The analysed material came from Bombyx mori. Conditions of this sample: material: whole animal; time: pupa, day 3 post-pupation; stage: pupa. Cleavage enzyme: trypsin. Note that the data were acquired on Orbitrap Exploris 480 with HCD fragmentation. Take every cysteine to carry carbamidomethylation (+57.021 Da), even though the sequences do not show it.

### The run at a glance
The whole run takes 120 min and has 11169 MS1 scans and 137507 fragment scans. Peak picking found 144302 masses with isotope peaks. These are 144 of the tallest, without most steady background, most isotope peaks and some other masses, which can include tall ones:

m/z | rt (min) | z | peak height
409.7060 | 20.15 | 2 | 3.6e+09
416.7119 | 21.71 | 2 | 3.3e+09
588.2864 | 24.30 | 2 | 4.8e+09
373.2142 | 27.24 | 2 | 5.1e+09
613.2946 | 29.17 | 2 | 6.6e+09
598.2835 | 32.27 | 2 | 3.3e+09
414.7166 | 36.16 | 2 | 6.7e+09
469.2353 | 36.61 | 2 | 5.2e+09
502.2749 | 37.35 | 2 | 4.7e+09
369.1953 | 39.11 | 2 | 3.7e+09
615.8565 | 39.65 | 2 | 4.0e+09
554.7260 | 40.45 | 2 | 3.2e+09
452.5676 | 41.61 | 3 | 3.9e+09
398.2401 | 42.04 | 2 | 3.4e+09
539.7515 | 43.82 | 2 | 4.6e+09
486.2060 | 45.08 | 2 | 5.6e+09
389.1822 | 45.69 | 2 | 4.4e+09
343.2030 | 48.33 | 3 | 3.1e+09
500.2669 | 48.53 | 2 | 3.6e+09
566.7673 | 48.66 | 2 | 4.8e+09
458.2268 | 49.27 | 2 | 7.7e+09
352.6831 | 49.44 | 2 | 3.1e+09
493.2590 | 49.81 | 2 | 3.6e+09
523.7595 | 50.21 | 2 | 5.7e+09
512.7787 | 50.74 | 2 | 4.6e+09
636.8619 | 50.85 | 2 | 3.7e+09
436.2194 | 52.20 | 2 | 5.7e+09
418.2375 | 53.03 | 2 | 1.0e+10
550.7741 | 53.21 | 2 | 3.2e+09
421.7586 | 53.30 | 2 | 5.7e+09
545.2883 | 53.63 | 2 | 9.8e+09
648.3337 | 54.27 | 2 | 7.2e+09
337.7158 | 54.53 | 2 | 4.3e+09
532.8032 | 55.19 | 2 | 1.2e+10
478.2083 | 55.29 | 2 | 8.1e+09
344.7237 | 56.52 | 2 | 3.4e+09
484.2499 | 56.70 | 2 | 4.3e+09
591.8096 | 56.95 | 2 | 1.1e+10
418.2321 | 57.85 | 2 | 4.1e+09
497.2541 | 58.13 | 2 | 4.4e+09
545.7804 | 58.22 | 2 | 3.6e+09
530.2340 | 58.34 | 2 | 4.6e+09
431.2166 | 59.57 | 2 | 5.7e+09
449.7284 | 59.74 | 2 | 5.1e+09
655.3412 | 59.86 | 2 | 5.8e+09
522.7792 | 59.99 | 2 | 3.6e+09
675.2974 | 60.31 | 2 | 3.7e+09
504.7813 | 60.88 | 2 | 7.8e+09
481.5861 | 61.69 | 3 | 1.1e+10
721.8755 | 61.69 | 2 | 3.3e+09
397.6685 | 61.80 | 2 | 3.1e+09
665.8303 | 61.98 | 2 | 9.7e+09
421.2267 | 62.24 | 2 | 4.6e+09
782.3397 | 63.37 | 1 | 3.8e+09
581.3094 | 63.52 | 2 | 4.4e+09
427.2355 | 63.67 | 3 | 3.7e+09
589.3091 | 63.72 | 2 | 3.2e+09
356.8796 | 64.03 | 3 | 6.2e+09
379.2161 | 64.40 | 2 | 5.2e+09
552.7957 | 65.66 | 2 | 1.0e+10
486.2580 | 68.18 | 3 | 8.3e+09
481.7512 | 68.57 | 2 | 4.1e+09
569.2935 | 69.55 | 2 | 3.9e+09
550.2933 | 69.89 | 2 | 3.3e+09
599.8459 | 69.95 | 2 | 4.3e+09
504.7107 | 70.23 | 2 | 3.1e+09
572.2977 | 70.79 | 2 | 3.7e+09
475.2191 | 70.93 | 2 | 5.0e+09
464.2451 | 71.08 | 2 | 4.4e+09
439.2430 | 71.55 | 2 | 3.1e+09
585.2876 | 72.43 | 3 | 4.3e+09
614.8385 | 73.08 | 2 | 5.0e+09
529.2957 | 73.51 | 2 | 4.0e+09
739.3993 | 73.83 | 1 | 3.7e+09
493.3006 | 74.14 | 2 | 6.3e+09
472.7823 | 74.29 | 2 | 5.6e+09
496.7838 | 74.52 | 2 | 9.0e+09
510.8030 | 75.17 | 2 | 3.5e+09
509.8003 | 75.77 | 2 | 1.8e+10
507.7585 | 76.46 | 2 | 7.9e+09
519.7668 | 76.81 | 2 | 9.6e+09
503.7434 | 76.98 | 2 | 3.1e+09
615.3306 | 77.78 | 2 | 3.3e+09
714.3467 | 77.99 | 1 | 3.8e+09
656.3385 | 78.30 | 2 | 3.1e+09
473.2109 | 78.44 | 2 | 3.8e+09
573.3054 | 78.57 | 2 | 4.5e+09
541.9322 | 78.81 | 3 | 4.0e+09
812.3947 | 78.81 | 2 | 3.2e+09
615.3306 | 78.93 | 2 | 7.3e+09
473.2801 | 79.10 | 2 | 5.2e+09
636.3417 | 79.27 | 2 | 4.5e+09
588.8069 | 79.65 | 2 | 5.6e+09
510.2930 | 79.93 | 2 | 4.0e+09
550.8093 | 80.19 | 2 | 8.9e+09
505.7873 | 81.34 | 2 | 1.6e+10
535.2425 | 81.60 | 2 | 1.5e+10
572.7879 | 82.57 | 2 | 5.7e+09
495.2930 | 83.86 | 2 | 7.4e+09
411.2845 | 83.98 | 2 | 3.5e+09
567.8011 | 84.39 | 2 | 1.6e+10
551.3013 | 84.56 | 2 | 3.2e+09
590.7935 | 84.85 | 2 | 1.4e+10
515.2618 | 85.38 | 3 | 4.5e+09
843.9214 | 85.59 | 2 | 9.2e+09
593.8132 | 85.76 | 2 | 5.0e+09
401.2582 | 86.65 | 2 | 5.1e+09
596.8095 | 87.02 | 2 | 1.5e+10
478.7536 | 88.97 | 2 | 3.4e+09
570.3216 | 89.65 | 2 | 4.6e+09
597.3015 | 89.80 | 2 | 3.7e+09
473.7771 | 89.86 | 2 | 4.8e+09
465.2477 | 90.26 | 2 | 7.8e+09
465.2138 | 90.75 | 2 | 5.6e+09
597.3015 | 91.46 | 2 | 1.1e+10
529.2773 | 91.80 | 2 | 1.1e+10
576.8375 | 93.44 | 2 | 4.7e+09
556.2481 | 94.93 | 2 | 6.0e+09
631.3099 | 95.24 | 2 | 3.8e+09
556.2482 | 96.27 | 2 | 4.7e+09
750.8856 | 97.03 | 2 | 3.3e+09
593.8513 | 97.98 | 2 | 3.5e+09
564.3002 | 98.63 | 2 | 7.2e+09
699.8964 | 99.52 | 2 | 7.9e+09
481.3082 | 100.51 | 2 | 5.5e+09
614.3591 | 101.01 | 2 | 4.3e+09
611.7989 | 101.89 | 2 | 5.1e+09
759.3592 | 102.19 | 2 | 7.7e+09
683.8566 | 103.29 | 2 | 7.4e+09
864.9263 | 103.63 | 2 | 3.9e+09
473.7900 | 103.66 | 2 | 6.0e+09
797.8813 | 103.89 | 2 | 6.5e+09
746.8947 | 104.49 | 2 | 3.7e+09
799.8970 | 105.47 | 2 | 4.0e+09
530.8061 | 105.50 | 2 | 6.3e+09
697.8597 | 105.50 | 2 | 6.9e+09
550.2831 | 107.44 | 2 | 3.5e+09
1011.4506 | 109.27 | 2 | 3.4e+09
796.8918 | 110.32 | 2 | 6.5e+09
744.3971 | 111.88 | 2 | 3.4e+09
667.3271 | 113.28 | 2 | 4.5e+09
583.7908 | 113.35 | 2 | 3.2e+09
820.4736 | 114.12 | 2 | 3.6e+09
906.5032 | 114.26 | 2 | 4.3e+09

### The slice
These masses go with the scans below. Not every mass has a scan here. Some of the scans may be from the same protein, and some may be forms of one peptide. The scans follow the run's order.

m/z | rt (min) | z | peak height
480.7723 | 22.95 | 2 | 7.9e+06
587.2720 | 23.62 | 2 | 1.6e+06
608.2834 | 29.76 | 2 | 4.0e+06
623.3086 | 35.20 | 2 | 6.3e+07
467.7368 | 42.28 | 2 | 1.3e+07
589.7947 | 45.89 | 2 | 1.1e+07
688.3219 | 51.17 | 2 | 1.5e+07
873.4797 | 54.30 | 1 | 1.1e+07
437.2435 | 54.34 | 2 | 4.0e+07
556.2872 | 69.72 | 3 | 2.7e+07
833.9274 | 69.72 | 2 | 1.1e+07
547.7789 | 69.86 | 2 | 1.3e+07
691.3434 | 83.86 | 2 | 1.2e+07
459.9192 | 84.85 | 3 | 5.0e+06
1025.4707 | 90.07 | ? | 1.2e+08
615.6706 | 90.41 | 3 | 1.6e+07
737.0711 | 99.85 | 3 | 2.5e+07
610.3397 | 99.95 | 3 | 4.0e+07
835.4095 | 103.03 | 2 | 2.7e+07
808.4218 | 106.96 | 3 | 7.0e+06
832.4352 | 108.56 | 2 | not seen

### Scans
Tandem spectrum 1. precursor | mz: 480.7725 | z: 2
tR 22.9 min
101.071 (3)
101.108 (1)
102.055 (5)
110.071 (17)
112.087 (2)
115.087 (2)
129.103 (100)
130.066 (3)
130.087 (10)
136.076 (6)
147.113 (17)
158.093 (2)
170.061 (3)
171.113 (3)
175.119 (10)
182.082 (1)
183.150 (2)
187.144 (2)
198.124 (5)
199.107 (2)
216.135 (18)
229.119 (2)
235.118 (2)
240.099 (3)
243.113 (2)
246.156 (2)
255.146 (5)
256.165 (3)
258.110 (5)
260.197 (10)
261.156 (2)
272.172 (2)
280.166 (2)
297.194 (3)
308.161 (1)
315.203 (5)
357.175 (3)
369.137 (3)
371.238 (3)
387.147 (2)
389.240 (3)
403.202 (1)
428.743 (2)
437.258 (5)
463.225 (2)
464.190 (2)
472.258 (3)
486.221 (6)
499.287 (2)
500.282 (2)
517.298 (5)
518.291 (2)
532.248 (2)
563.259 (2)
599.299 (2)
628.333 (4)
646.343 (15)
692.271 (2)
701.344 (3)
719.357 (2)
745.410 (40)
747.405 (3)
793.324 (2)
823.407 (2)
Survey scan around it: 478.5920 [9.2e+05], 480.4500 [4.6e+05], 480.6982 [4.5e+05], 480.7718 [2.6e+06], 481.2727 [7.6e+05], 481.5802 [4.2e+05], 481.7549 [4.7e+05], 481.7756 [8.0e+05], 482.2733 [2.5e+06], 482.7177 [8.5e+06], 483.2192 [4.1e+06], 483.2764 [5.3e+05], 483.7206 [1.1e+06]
Marked peaks:
| m/z | ion |
|---|---|
| 147.113 | y1+ |
| 260.197 | y2+ |
| 389.240 | y3+ |
| 517.298 | y4+ |
| 646.343 | y5+ |
| 745.410 | y6+ |
| 437.258 | y7++ |
| 216.135 | b2+ |
| 315.203 | b3+ |
| 701.344 | b6+ |
| 129.103 | y1-H2O+ |
| 130.087 | y1-NH3+ |
| 499.287 | y4-H2O+ |
| 628.333 | y5-H2O+ |
| 428.743 | y7-NH3++ |
| 198.124 | b2-H2O+ |
| 199.107 | b2-NH3+ |
| 297.194 | b3-H2O+ |
| 472.258 | precursor-NH3++ |
| 357.175 | internal VEQ |
| 486.221 | internal VEQE |
| 101.071 | imm. Q |
| 101.108 | imm. K |
| 102.055 | imm. E |
Peptide matches:
#1 SKVEQELK (prob. 0.99)
Source protein: UDP-galactose 4-epimerase (692916, Q2F5U7)

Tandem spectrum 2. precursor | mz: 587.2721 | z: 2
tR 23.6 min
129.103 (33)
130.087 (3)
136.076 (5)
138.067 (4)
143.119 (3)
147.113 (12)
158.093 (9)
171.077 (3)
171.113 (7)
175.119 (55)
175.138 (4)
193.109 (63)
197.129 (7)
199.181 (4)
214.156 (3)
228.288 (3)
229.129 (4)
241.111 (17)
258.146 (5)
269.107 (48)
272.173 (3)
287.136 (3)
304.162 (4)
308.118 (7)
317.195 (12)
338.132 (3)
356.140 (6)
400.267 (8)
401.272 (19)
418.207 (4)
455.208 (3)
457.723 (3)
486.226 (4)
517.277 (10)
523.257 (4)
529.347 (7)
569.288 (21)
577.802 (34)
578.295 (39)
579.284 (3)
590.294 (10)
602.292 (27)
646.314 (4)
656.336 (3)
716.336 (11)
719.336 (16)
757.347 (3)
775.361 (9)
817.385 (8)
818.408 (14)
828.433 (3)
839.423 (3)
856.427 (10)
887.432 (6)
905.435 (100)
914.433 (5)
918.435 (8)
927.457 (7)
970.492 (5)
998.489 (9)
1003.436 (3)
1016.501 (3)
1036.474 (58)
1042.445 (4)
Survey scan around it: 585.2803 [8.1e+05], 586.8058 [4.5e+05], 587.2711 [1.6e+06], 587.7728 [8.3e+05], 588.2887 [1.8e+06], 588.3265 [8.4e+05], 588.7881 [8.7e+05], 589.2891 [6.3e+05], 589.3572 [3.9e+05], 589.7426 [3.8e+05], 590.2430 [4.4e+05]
Marked peaks:
| m/z | ion |
|---|---|
| 175.119 | y1+ |
| 304.162 | y2+ |
| 590.294 | y5+ |
| 719.336 | y6+ |
| 818.408 | y7+ |
| 905.435 | y8+ |
| 1036.474 | y9+ |
| 269.107 | b2+ |
| 356.140 | b3+ |
| 455.208 | b4+ |
| 158.093 | y1-NH3+ |
| 287.136 | y2-NH3+ |
| 486.226 | y4-NH3+ |
| 887.432 | y8-H2O+ |
| 338.132 | b3-H2O+ |
| 241.111 | a2+ |
Peptide matches:
#1 HMSVESQAER (prob. 0.99)
Source protein: HECT-type E3 ubiquitin transferase (A0A8R2C6D1)

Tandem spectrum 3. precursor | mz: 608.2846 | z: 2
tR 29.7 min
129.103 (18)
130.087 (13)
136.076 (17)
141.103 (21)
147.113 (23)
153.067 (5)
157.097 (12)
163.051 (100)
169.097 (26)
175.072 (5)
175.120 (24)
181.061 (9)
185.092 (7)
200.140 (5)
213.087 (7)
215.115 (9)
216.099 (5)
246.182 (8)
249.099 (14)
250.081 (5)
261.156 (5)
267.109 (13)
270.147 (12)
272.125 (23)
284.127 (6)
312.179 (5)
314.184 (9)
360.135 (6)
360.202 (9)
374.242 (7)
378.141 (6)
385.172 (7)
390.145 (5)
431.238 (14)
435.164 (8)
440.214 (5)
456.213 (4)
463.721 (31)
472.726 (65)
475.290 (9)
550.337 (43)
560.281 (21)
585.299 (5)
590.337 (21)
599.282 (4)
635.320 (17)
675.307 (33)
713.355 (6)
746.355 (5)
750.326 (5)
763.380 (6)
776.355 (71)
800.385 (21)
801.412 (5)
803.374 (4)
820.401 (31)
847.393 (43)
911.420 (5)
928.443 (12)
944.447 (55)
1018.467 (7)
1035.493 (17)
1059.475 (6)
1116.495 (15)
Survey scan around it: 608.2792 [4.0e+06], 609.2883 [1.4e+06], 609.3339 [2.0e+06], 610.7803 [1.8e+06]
Marked peaks:
| m/z | ion |
|---|---|
| 175.120 | y1+ |
| 360.202 | y3+ |
| 431.238 | y4+ |
| 560.281 | y5+ |
| 675.307 | y6+ |
| 776.355 | y7+ |
| 847.393 | y8+ |
| 944.447 | y9+ |
| 472.726 | y9++ |
| 1059.475 | y10+ |
| 1116.495 | y11+ |
| 157.097 | b2+ |
| 272.125 | b3+ |
| 440.214 | b5+ |
| 463.721 | y9-H2O++ |
| 129.103 | a2+ |
| 599.282 | precursor-H2O++ |
| 141.103 | internal PA-CO |
| 169.097 | internal PA |
| 185.092 | internal DP-CO |
| 213.087 | internal DP |
| 270.147 | internal PAT |
| 284.127 | internal DPA |
| 385.172 | internal DPAT |
Peptide matches:
#1 VGDPATDEAANR (prob. 0.99)
Source protein: HECT-type E3 ubiquitin transferase (A0A8R2C6D1)

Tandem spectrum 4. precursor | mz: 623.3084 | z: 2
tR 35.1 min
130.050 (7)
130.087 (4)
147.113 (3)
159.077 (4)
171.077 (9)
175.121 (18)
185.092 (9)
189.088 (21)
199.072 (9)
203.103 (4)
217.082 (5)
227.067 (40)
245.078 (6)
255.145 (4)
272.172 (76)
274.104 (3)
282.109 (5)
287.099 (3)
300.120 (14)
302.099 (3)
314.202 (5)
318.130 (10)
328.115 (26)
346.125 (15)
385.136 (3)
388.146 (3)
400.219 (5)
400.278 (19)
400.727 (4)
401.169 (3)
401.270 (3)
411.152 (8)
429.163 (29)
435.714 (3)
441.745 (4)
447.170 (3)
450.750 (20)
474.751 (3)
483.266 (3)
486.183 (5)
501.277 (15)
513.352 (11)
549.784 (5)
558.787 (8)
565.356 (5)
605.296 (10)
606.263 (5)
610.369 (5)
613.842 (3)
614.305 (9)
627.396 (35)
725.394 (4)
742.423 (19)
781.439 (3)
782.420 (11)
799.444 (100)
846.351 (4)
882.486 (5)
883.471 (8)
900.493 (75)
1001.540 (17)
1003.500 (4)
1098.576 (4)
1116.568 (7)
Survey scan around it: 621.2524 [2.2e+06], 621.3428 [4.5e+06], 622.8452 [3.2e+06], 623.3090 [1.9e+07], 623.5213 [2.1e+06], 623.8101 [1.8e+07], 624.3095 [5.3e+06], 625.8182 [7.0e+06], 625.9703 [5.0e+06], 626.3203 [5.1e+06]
Marked peaks:
| m/z | ion |
|---|---|
| 175.121 | y1+ |
| 272.172 | y2+ |
| 513.352 | y4+ |
| 627.396 | y5+ |
| 314.202 | y5++ |
| 742.423 | y6+ |
| 799.444 | y7+ |
| 900.493 | y8+ |
| 450.750 | y8++ |
| 1001.540 | y9+ |
| 501.277 | y9++ |
| 1116.568 | y10+ |
| 558.787 | y10++ |
| 130.050 | b1+ |
| 245.078 | b2+ |
| 346.125 | b3+ |
| 447.170 | b4+ |
| 846.351 | b8+ |
| 255.145 | y2-NH3+ |
| 610.369 | y5-NH3+ |
| 725.394 | y6-NH3+ |
| 781.439 | y7-H2O+ |
| 782.420 | y7-NH3+ |
| 882.486 | y8-H2O+ |
| 883.471 | y8-NH3+ |
| 441.745 | y8-H2O++ |
| 549.784 | y10-H2O++ |
| 227.067 | b2-H2O+ |
| 328.115 | b3-H2O+ |
| 429.163 | b4-H2O+ |
| 486.183 | b5-H2O+ |
| 217.082 | a2+ |
| 318.130 | a3+ |
| 614.305 | precursor-H2O++ |
| 159.077 | internal TG |
| 185.092 | internal TT-H2O |
| 203.103 | internal TT |
| 274.104 | internal TGD |
| 287.099 | internal GDN |
| 388.146 | internal TGDN |
Peptide matches:
#1 [+42.0106]-SDTTGDNLKPR (prob. 0.99)
Source protein: UDP-galactose 4-epimerase (692916, Q2F5U7)

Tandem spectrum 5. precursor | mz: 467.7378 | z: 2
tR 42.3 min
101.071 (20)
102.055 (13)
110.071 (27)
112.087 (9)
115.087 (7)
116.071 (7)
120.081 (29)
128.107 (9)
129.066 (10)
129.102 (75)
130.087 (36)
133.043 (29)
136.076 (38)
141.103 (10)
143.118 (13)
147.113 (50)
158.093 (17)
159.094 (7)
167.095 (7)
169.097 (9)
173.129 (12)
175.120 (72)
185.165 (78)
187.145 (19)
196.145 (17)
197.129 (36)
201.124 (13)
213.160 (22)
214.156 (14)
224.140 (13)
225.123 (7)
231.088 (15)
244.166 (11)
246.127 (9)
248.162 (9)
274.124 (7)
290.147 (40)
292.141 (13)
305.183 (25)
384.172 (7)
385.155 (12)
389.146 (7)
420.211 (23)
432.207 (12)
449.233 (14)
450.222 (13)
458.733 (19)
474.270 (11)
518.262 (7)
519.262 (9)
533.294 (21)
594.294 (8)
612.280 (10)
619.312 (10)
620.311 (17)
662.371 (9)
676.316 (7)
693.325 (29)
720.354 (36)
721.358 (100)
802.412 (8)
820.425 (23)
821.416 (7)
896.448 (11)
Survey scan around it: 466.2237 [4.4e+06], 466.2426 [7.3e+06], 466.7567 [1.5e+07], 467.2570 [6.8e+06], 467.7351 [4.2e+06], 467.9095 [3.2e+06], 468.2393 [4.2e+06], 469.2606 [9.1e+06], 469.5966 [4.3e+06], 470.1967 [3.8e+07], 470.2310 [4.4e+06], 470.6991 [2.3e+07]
Marked peaks:
| m/z | ion |
|---|---|
| 147.113 | y1+ |
| 248.162 | y2+ |
| 305.183 | y3+ |
| 420.211 | y4+ |
| 533.294 | y5+ |
| 693.325 | y6+ |
| 129.102 | y1-H2O+ |
| 130.087 | y1-NH3+ |
| 224.140 | b2-H2O+ |
| 225.123 | b2-NH3+ |
| 384.172 | b3-H2O+ |
| 385.155 | b3-NH3+ |
| 612.280 | b5-H2O+ |
| 101.071 | a1+ |
| 214.156 | a2+ |
| 458.733 | precursor-H2O++ |
| 133.043 | imm. C(cam) |
Peptide matches:
#1 QLCLDGTK (prob. 0.99)
Source protein: UDP-galactose 4-epimerase (692916, Q2F5U7)

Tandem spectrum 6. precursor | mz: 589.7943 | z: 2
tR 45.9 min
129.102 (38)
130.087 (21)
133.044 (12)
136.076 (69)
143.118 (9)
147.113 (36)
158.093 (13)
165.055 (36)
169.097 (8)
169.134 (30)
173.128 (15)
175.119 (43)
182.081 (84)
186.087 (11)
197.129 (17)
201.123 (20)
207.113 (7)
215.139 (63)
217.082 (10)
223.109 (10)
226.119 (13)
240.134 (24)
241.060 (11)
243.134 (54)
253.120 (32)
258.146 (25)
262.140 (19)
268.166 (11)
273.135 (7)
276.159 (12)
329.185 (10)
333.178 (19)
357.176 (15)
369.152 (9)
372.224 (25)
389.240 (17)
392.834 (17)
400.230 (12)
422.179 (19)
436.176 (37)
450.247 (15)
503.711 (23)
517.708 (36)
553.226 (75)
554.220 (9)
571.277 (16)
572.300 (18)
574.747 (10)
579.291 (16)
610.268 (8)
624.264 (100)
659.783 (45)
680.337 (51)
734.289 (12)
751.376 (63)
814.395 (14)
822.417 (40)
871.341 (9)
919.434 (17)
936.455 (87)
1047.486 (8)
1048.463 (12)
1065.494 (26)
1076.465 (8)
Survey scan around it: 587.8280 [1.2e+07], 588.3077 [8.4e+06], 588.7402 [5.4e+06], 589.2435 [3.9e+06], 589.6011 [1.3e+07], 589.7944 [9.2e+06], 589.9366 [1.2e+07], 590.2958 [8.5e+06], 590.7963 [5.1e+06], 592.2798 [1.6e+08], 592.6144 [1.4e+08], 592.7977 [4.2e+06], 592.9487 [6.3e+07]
Marked peaks:
| m/z | ion |
|---|---|
| 175.119 | y1+ |
| 450.247 | y3+ |
| 579.291 | y4+ |
| 680.337 | y5+ |
| 751.376 | y6+ |
| 822.417 | y7+ |
| 936.455 | y8+ |
| 1065.494 | y9+ |
| 243.134 | b2+ |
| 357.176 | b3+ |
| 158.093 | y1-NH3+ |
| 919.434 | y8-NH3+ |
| 1047.486 | y9-H2O+ |
| 1048.463 | y9-NH3+ |
| 215.139 | a2+ |
| 329.185 | a3+ |
Peptide matches:
#1 IENAATEFQR (prob. 0.99)
Source protein: HECT-type E3 ubiquitin transferase (A0A8R2C6D1)

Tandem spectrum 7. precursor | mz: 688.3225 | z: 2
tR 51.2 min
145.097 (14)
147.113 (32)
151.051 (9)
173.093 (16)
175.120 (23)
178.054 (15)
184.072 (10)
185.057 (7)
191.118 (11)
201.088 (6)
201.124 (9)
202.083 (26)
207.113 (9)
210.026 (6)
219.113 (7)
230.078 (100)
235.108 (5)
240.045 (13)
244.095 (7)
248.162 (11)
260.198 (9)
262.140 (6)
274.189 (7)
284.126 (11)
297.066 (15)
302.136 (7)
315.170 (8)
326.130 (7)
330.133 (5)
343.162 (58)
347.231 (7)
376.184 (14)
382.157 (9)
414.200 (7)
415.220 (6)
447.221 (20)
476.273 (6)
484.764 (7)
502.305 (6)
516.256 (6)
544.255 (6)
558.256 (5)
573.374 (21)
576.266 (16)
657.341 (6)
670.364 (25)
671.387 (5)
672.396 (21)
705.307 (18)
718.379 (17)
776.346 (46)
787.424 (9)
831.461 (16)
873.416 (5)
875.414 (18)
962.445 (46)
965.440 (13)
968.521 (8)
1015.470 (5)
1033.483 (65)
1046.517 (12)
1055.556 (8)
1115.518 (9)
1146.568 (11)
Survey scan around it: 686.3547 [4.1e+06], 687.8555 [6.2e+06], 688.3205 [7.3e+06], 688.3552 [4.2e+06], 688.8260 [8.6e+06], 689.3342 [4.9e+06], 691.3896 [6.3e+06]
Marked peaks:
| m/z | ion |
|---|---|
| 147.113 | y1+ |
| 262.140 | y2+ |
| 376.184 | y3+ |
| 447.221 | y4+ |
| 576.266 | y5+ |
| 705.307 | y6+ |
| 776.346 | y7+ |
| 875.414 | y8+ |
| 962.445 | y9+ |
| 1033.483 | y10+ |
| 1146.568 | y11+ |
| 230.078 | b2+ |
| 343.162 | b3+ |
| 414.200 | b4+ |
| 558.256 | y5-H2O+ |
| 1015.470 | y10-H2O+ |
| 202.083 | a2+ |
| 315.170 | a3+ |
| 201.088 | internal AE |
| 330.133 | internal AEE |
Peptide matches:
#1 NDIASVAEEANDK (prob. 0.99)
Source protein: UDP-galactose 4-epimerase (692916, Q2F5U7)
Another precursor seems to contribute: TAFSHLTDNQIK/2 at m/z 687.85, with b2+ 173.093, y2+ 260.198, b5+ 544.255, b6+ 657.341, y6+ 718.379, y7+ 831.461, b8+ 873.416, y8+ 968.521, y9+ 1055.556, b10+ 1115.518

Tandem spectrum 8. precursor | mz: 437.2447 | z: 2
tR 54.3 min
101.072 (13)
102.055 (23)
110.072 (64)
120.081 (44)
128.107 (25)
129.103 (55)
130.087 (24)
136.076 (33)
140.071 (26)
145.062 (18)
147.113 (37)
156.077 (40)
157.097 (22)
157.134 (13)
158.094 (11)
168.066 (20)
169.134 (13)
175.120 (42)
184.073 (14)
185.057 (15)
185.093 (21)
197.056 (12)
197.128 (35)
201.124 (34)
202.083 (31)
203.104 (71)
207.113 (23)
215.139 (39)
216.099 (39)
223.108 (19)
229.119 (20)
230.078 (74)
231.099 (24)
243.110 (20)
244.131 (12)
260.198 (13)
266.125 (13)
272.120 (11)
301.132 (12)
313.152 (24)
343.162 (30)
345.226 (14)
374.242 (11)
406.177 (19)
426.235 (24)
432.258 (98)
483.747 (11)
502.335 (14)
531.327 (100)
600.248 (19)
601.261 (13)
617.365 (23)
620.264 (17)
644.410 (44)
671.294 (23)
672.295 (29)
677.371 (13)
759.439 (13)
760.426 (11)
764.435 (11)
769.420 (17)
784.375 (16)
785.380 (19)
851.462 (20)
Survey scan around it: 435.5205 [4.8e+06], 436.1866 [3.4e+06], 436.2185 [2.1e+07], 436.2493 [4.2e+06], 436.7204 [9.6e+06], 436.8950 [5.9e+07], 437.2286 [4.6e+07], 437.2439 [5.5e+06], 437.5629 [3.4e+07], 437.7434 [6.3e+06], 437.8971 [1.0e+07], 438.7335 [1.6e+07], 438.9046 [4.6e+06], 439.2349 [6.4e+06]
Marked peaks:
| m/z | ion |
|---|---|
| 175.120 | y1+ |
| 345.226 | y3+ |
| 432.258 | y4+ |
| 531.327 | y5+ |
| 644.410 | y6+ |
| 759.439 | y7+ |
| 230.078 | b2+ |
| 343.162 | b3+ |
| 158.094 | y1-NH3+ |
| 202.083 | a2+ |
| 244.131 | internal VSG |
Peptide matches:
#1 NDLVSGLR (prob. 0.99)
Source protein: UDP-galactose 4-epimerase (692916, Q2F5U7)

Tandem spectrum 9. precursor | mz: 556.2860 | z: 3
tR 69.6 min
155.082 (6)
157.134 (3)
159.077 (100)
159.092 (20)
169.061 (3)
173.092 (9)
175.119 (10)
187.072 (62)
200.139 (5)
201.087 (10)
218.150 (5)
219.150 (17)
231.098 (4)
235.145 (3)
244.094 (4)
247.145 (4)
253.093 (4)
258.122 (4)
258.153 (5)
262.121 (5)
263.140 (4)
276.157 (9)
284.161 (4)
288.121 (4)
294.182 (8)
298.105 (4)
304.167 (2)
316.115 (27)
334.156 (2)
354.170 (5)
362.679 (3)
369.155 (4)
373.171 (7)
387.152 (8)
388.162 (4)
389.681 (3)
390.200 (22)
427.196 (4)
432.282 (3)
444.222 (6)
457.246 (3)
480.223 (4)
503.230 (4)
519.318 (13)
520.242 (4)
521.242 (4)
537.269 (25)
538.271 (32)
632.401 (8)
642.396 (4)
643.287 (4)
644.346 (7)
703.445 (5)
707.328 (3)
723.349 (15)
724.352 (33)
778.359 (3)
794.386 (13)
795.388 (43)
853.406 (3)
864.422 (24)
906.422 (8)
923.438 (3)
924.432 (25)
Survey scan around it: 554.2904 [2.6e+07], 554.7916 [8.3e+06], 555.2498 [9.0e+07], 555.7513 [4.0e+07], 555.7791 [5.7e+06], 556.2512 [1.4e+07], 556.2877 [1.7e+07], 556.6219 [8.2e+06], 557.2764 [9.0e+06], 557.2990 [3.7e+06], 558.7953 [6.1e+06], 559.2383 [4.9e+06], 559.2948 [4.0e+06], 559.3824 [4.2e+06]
Marked peaks:
| m/z | ion |
|---|---|
| 218.150 | y2+ |
| 432.282 | y4+ |
| 519.318 | y5+ |
| 632.401 | y6+ |
| 703.445 | y7+ |
| 480.223 | b4+ |
| 643.287 | b5+ |
| 200.139 | a2+ |
Peptide matches:
#1 INHDYYGTAISTLAK (prob. 0.90)
Source protein: UDP-galactose 4-epimerase (692916, Q2F5U7)

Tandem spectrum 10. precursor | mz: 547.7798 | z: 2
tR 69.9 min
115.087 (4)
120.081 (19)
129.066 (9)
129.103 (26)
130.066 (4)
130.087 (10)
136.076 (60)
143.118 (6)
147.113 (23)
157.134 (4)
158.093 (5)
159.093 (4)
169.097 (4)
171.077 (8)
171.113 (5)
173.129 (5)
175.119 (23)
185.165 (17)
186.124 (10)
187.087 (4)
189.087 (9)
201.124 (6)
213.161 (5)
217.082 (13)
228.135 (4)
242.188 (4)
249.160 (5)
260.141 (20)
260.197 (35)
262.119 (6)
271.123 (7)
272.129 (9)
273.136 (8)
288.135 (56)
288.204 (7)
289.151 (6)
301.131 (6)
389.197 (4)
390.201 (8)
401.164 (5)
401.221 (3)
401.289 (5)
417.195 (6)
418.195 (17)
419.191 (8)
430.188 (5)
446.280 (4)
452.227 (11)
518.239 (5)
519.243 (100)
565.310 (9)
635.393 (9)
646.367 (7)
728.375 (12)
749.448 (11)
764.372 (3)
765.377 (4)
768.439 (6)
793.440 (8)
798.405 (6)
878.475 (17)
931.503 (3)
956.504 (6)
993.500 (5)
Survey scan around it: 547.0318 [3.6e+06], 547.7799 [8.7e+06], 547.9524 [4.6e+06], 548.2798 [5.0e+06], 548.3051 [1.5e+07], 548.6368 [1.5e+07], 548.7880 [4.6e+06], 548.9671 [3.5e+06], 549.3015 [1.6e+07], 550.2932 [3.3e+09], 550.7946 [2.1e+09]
Marked peaks:
| m/z | ion |
|---|---|
| 175.119 | y1+ |
| 288.204 | y2+ |
| 401.289 | y3+ |
| 635.393 | y5+ |
| 878.475 | y7+ |
| 993.500 | y8+ |
| 217.082 | b2+ |
| 158.093 | y1-NH3+ |
| 189.087 | a2+ |
| 120.081 | imm. F |
Peptide matches:
#1 TDENSFLLR (prob. 0.99)
Source protein: HECT-type E3 ubiquitin transferase (A0A8R2C6D1)

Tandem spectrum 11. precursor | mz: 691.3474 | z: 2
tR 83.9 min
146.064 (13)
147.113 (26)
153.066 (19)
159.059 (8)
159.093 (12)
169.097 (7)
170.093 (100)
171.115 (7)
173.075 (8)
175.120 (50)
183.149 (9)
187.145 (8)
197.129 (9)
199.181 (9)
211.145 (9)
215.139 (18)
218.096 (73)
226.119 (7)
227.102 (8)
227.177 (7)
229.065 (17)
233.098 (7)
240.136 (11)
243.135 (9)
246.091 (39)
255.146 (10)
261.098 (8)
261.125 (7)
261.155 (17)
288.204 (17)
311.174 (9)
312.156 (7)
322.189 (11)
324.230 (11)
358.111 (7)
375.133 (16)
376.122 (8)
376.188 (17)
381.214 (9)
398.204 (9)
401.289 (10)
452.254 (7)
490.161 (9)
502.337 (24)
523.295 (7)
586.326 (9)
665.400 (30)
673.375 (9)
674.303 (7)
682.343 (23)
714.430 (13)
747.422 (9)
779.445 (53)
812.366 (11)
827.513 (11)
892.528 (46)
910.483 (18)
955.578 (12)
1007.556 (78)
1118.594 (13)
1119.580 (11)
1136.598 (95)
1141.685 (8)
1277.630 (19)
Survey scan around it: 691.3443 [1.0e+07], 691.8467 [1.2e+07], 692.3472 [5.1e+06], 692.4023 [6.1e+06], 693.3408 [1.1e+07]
Marked peaks:
| m/z | ion |
|---|---|
| 175.120 | y1+ |
| 288.204 | y2+ |
| 401.289 | y3+ |
| 502.337 | y4+ |
| 665.400 | y5+ |
| 779.445 | y6+ |
| 892.528 | y7+ |
| 1007.556 | y8+ |
| 1136.598 | y9+ |
| 246.091 | b2+ |
| 375.133 | b3+ |
| 490.161 | b4+ |
| 1118.594 | y9-H2O+ |
| 1119.580 | y9-NH3+ |
| 229.065 | b2-NH3+ |
| 358.111 | b3-NH3+ |
| 218.096 | a2+ |
| 682.343 | precursor-H2O++ |
| 187.145 | internal TI-CO |
| 197.129 | internal TI-H2O |
| 199.181 | internal II-CO |
| 215.139 | internal TI |
| 227.177 | internal II |
Peptide matches:
#1 NMEDLNYTIIR (prob. 0.99)
Source protein: UDP-galactose 4-epimerase (692916, Q2F5U7)

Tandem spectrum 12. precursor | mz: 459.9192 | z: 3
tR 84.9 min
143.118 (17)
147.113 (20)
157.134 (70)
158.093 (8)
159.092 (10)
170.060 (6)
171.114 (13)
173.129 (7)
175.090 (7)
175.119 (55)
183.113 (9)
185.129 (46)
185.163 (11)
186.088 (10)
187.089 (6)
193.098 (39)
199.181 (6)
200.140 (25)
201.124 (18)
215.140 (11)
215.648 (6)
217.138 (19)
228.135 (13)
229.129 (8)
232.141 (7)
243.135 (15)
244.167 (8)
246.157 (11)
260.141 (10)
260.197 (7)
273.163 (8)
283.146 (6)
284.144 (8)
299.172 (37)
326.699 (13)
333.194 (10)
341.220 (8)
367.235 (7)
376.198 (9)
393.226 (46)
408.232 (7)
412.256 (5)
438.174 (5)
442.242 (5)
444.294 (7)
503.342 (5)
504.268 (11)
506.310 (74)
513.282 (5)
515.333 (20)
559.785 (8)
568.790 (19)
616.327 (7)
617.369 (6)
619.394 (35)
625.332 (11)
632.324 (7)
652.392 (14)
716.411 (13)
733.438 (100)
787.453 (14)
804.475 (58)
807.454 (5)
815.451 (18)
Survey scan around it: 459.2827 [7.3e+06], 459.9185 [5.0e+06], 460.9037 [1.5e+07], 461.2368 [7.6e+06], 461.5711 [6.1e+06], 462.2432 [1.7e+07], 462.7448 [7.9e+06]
Marked peaks:
| m/z | ion |
|---|---|
| 175.119 | y1+ |
| 232.141 | y2+ |
| 444.294 | y4+ |
| 515.333 | y5+ |
| 652.392 | y6+ |
| 326.699 | y6++ |
| 815.451 | y7+ |
| 408.232 | y7++ |
| 158.093 | y1-NH3+ |
| 513.282 | y9-H2O++ |
| 193.098 | a2+ |
Peptide matches:
#1 GYIEVYHALVGR at M+1 (prob. 0.98)
Source protein: HECT-type E3 ubiquitin transferase (A0A8R2C6D1)

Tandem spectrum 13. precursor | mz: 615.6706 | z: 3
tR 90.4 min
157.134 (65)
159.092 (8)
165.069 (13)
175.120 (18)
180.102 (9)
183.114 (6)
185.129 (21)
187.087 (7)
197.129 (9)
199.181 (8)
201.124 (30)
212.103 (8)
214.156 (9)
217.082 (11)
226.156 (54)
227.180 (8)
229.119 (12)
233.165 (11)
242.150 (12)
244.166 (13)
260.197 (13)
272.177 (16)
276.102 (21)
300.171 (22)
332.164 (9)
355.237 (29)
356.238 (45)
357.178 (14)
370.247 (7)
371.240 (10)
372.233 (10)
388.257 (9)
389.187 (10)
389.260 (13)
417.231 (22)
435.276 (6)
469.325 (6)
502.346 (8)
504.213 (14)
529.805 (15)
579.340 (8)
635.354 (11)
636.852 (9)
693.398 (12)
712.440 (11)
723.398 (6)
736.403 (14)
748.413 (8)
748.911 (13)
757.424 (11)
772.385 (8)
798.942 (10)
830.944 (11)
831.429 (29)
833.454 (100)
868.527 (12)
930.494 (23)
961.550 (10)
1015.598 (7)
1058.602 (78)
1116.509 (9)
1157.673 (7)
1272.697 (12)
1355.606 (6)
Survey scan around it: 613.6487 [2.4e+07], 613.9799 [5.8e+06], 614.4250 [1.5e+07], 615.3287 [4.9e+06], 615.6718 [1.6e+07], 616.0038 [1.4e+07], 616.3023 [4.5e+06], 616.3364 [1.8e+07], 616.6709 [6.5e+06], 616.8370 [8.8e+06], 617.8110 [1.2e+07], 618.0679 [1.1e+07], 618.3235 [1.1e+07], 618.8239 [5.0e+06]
Marked peaks:
| m/z | ion |
|---|---|
| 175.120 | y1+ |
| 435.276 | y3+ |
| 635.354 | y5+ |
| 736.403 | y6+ |
| 833.454 | y7+ |
| 417.231 | y7++ |
| 961.550 | y8+ |
| 1058.602 | y9+ |
| 529.805 | y9++ |
| 1157.673 | y10+ |
| 579.340 | y10++ |
| 1272.697 | y11+ |
| 636.852 | y11++ |
| 693.398 | y12++ |
| 757.424 | y13++ |
| 830.944 | y14++ |
| 185.129 | b2+ |
| 332.164 | b3+ |
| 748.413 | y13-H2O++ |
| 748.911 | y13-NH3++ |
| 798.942 | y14-CH4SO++ |
| 157.134 | a2+ |
| 197.129 | internal VP |
| 201.124 | internal LD-CO |
| 214.156 | internal QL-CO |
| 226.156 | internal PK |
| 229.119 | internal LD |
| 242.150 | internal QL |
| 276.102 | internal M[+15.9949]Q |
| 357.178 | internal QLD |
| 389.187 | internal LM[+15.9949]Q |
| 504.213 | internal M[+15.9949]QLD |
Peptide matches:
#1 ALM[+15.9949]QLDVPKPTAELFR (prob. 0.99)
Source protein: UDP-galactose 4-epimerase (692916, Q2F5U7)

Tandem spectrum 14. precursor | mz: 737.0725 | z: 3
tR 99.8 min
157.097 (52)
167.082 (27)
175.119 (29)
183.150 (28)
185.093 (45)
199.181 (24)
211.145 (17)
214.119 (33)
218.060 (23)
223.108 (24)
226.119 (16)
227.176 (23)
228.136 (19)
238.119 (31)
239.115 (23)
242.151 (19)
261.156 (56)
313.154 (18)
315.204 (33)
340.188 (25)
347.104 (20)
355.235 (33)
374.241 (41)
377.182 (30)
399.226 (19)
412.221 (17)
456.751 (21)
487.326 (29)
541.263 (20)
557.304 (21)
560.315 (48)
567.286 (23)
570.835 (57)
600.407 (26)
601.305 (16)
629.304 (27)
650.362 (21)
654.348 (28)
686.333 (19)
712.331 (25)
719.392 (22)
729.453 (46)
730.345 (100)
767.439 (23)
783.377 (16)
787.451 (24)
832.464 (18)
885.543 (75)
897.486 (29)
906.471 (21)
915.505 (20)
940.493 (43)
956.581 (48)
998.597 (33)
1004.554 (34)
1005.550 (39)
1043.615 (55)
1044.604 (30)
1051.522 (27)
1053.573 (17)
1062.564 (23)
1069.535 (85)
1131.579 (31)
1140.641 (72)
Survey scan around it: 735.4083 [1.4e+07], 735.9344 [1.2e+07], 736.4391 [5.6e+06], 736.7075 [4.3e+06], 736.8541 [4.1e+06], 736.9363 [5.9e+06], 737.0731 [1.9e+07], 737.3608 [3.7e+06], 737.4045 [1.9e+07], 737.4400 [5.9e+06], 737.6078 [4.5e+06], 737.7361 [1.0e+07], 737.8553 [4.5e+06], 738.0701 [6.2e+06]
Marked peaks:
| m/z | ion |
|---|---|
| 261.156 | y2+ |
| 374.241 | y3+ |
| 487.326 | y4+ |
| 600.407 | y5+ |
| 729.453 | y6+ |
| 885.543 | y8+ |
| 956.581 | y9+ |
| 1043.615 | y10+ |
| 570.835 | y11++ |
| 629.304 | b5+ |
| 730.345 | b6+ |
| 940.493 | b8+ |
| 1069.535 | b9+ |
| 1051.522 | b9-H2O+ |
| 223.108 | a2+ |
| 157.097 | internal GV |
| 167.082 | internal PS-H2O |
| 183.150 | internal PL-CO |
| 185.093 | internal PS |
| 199.181 | internal LL-CO |
| 211.145 | internal PL |
| 227.176 | internal LL |
| 228.136 | internal LN |
| 239.115 | internal HT |
| 242.151 | internal LQ |
| 313.154 | internal PSAG |
| 340.188 | internal PLE |
| 399.226 | internal GVEL |
| 412.221 | internal PSAGV |
| 541.263 | internal PSAGVE |
Peptide matches:
#1 YSLQHTPLEPSAGVELLLNK (prob. 0.90)
Source protein: UDP-galactose 4-epimerase (692916, Q2F5U7)

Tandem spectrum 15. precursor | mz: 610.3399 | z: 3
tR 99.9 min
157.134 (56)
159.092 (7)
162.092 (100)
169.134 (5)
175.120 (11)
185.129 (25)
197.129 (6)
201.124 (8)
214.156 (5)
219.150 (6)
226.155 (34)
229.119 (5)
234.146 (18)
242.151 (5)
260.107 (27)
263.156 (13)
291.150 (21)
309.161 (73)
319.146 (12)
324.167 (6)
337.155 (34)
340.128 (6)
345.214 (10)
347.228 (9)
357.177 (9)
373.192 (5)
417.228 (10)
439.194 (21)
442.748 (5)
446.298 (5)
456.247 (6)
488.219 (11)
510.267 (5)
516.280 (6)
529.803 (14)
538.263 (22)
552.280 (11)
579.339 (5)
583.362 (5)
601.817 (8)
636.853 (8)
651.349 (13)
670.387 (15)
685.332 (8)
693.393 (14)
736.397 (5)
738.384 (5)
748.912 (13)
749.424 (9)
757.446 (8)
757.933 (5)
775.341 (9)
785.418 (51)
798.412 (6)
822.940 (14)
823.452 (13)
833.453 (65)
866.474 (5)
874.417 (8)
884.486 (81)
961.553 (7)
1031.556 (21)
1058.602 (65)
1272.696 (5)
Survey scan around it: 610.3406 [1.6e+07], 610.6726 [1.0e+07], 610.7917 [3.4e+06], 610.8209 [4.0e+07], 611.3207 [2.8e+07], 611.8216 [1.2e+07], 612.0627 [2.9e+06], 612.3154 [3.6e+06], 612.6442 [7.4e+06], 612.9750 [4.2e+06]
Relative to scan 13, this peptide measures about 15.99 Da lighter. Recurring here: that scan's y7++, y8+, y9+, y9++, y10++, y11+, y11++ and y12++. Shifted by that mass, divided by the ion's charge: that scan's y14++ to 822.940.
Marked peaks:
| m/z | ion |
|---|---|
| 175.120 | y1+ |
| 736.397 | y6+ |
| 833.453 | y7+ |
| 417.228 | y7++ |
| 961.553 | y8+ |
| 1058.602 | y9+ |
| 529.803 | y9++ |
| 579.339 | y10++ |
| 1272.696 | y11+ |
| 636.853 | y11++ |
| 693.393 | y12++ |
| 822.940 | y14++ |
| 185.129 | b2+ |
| 748.912 | y13-NH3++ |
| 157.134 | a2+ |
| 357.177 | internal QLD |
| 373.192 | internal LMQ |
| 456.247 | internal QLDV |
| 488.219 | internal MQLD |
Peptide matches:
#1 ALMQLDVPKPTAELFR (prob. 0.99)
Source protein: UDP-galactose 4-epimerase (692916, Q2F5U7)

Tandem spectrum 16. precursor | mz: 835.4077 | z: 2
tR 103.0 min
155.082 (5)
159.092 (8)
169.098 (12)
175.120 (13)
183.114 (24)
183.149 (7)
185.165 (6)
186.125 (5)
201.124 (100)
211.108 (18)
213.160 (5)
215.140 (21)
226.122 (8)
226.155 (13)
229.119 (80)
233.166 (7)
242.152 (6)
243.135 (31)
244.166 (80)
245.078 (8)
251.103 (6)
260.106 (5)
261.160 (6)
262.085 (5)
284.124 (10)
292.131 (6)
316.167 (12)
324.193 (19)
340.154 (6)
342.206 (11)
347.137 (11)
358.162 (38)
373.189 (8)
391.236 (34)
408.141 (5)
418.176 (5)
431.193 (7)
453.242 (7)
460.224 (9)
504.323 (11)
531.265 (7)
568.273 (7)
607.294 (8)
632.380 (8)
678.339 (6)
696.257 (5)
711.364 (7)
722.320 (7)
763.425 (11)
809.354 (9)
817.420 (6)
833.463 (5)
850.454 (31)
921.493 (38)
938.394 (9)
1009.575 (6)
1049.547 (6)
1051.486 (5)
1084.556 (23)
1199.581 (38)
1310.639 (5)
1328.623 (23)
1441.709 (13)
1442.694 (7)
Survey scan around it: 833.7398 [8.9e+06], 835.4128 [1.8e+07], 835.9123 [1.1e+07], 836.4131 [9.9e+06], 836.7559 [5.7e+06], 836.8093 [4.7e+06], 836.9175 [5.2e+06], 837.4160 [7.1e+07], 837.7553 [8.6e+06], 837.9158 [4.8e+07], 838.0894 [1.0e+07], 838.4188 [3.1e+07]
Marked peaks:
| m/z | ion |
|---|---|
| 244.166 | y2+ |
| 391.236 | y3+ |
| 504.323 | y4+ |
| 632.380 | y5+ |
| 763.425 | y6+ |
| 850.454 | y7+ |
| 921.493 | y8+ |
| 1084.556 | y9+ |
| 1199.581 | y10+ |
| 1328.623 | y11+ |
| 1441.709 | y12+ |
| 229.119 | b2+ |
| 342.206 | b3+ |
| 226.155 | y2-H2O+ |
| 211.108 | b2-H2O+ |
| 324.193 | b3-H2O+ |
| 453.242 | b4-H2O+ |
| 201.124 | a2+ |
| 185.165 | internal VL-CO |
| 213.160 | internal VL |
| 215.140 | internal LE-CO |
| 233.166 | internal LF-CO |
| 242.152 | internal QL |
| 243.135 | internal LE |
| 245.078 | internal ED |
| 260.106 | internal MQ |
| 261.160 | internal LF |
| 340.154 | internal LED-H2O |
| 358.162 | internal LED |
| 408.141 | internal EDY |
| 418.176 | internal ASMQ |
| 460.224 | internal SMQL |
Peptide matches:
#1 EVLEDYASMQLFPK (prob. 0.90)
Source protein: UDP-galactose 4-epimerase (692916, Q2F5U7)

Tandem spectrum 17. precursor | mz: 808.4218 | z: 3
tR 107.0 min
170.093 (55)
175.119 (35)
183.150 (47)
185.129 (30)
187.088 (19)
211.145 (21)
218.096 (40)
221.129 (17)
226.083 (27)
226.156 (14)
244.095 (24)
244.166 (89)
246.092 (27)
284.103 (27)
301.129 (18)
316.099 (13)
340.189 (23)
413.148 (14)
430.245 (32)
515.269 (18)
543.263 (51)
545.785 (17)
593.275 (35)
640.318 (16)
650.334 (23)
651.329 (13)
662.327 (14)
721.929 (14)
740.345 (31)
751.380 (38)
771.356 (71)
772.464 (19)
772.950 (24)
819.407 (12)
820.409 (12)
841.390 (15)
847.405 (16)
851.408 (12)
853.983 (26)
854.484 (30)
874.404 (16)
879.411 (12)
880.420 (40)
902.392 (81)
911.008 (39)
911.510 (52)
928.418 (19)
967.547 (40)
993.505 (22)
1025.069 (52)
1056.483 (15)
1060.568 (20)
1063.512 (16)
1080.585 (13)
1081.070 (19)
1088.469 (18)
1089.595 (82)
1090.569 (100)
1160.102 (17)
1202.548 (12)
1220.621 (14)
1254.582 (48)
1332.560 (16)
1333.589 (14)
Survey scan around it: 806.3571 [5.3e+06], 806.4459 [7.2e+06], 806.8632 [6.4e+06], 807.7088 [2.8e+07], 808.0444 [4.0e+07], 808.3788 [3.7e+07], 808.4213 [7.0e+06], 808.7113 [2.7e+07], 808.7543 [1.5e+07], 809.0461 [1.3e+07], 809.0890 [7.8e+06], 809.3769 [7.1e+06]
Marked peaks:
| m/z | ion |
|---|---|
| 175.119 | y1+ |
| 1060.568 | y10+ |
| 721.929 | y13++ |
| 772.464 | y14++ |
| 853.983 | y15++ |
| 911.008 | y16++ |
| 967.547 | y17++ |
| 1025.069 | y18++ |
| 1089.595 | y19++ |
| 246.092 | b2+ |
| 662.327 | y6-H2O+ |
| 1080.585 | y19-H2O++ |
| 1081.070 | y19-NH3++ |
| 218.096 | a2+ |
| 854.484 | y15++ 13C |
| 911.510 | y16++ 13C |
Peptide matches:
#1 NMEDLNYTIIRPAIVYGIGDR (prob. 0.90)
Source protein: UDP-galactose 4-epimerase (692916, Q2F5U7)

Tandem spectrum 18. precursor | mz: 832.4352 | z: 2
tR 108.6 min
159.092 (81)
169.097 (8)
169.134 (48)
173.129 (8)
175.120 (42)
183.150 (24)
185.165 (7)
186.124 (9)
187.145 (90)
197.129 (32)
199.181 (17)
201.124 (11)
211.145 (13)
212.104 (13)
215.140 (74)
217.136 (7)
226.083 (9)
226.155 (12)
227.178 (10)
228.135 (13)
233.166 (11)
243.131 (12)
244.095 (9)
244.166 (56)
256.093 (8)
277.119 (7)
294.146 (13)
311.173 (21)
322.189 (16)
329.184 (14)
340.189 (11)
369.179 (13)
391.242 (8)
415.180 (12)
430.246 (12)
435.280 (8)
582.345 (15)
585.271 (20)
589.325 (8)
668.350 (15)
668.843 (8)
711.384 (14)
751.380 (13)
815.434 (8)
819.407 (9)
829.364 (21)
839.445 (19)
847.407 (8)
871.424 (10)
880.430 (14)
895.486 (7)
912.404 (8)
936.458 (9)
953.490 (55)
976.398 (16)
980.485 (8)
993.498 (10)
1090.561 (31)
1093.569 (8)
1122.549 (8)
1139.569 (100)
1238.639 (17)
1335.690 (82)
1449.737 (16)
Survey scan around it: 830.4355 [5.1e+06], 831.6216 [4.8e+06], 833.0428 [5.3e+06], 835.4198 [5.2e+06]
Marked peaks:
| m/z | ion |
|---|---|
| 175.120 | y1+ |
| 322.189 | y2+ |
| 582.345 | y4+ |
| 839.445 | y6+ |
| 1139.569 | y8+ |
| 1238.639 | y9+ |
| 1335.690 | y10+ |
| 668.350 | y10++ |
| 1449.737 | y11+ |
| 215.140 | b2+ |
| 329.184 | b3+ |
| 711.384 | b6+ |
| 953.490 | b8+ |
| 1122.549 | y8-NH3+ |
| 197.129 | b2-H2O+ |
| 311.173 | b3-H2O+ |
| 936.458 | b8-NH3+ |
| 187.145 | a2+ |
| 212.104 | internal NP |
| 228.135 | internal LN |
| 277.119 | internal EF |
| 159.092 | imm. W |
Peptide matches:
#1 TLNPVWNQEFIFR (prob. 0.99)
Source protein: HECT-type E3 ubiquitin transferase (A0A8R2C6D1)

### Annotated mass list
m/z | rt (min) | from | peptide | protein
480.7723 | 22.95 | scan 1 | SKVEQELK | UDP-galactose 4-epimerase (Q2F5U7)
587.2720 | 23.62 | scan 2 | HMSVESQAER | HECT-type E3 ubiquitin transferase (A0A8R2C6D1)
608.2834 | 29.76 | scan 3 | VGDPATDEAANR | HECT-type E3 ubiquitin transferase (A0A8R2C6D1)
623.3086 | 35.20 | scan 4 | [+42.0106]-SDTTGDNLKPR | UDP-galactose 4-epimerase (Q2F5U7)
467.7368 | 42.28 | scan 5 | QLCLDGTK | UDP-galactose 4-epimerase (Q2F5U7)
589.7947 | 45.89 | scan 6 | IENAATEFQR | HECT-type E3 ubiquitin transferase (A0A8R2C6D1)
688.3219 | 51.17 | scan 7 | NDIASVAEEANDK | UDP-galactose 4-epimerase (Q2F5U7)
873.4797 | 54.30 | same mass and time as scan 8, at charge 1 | NDLVSGLR | UDP-galactose 4-epimerase (Q2F5U7)
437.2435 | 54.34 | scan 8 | NDLVSGLR | UDP-galactose 4-epimerase (Q2F5U7)
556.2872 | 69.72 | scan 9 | INHDYYGTAISTLAK | UDP-galactose 4-epimerase (Q2F5U7)
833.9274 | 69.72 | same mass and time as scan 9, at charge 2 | INHDYYGTAISTLAK | UDP-galactose 4-epimerase (Q2F5U7)
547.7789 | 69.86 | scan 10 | TDENSFLLR | HECT-type E3 ubiquitin transferase (A0A8R2C6D1)
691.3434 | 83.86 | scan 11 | NMEDLNYTIIR | UDP-galactose 4-epimerase (Q2F5U7)
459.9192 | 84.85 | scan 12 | GYIEVYHALVGR at M+1 | HECT-type E3 ubiquitin transferase (A0A8R2C6D1)
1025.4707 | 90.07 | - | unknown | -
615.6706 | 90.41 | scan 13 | ALM[+15.9949]QLDVPKPTAELFR | UDP-galactose 4-epimerase (Q2F5U7)
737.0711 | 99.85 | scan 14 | YSLQHTPLEPSAGVELLLNK | UDP-galactose 4-epimerase (Q2F5U7)
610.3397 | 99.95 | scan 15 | ALMQLDVPKPTAELFR | UDP-galactose 4-epimerase (Q2F5U7)
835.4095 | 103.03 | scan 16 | EVLEDYASMQLFPK | UDP-galactose 4-epimerase (Q2F5U7)
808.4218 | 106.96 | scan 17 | NMEDLNYTIIRPAIVYGIGDR | UDP-galactose 4-epimerase (Q2F5U7)
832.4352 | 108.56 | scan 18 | TLNPVWNQEFIFR | HECT-type E3 ubiquitin transferase (A0A8R2C6D1)

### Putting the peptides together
- Scans 1, 4, 5, 7, 8, 9, 11, 13, 14, 15, 16 and 17: 11 peptides of UDP-galactose 4-epimerase (692916, Q2F5U7). These scans cover residues 2-12, 33-40, 164-192, 271-298, 310-337 and 340-369 of its 384 residues.
- Scans 2, 3, 6, 10, 12 and 18: 6 peptides of HECT-type E3 ubiquitin transferase (A0A8R2C6D1). These scans cover residues 54-62, 108-120, 184-207 and 293-312 of its 1025 residues.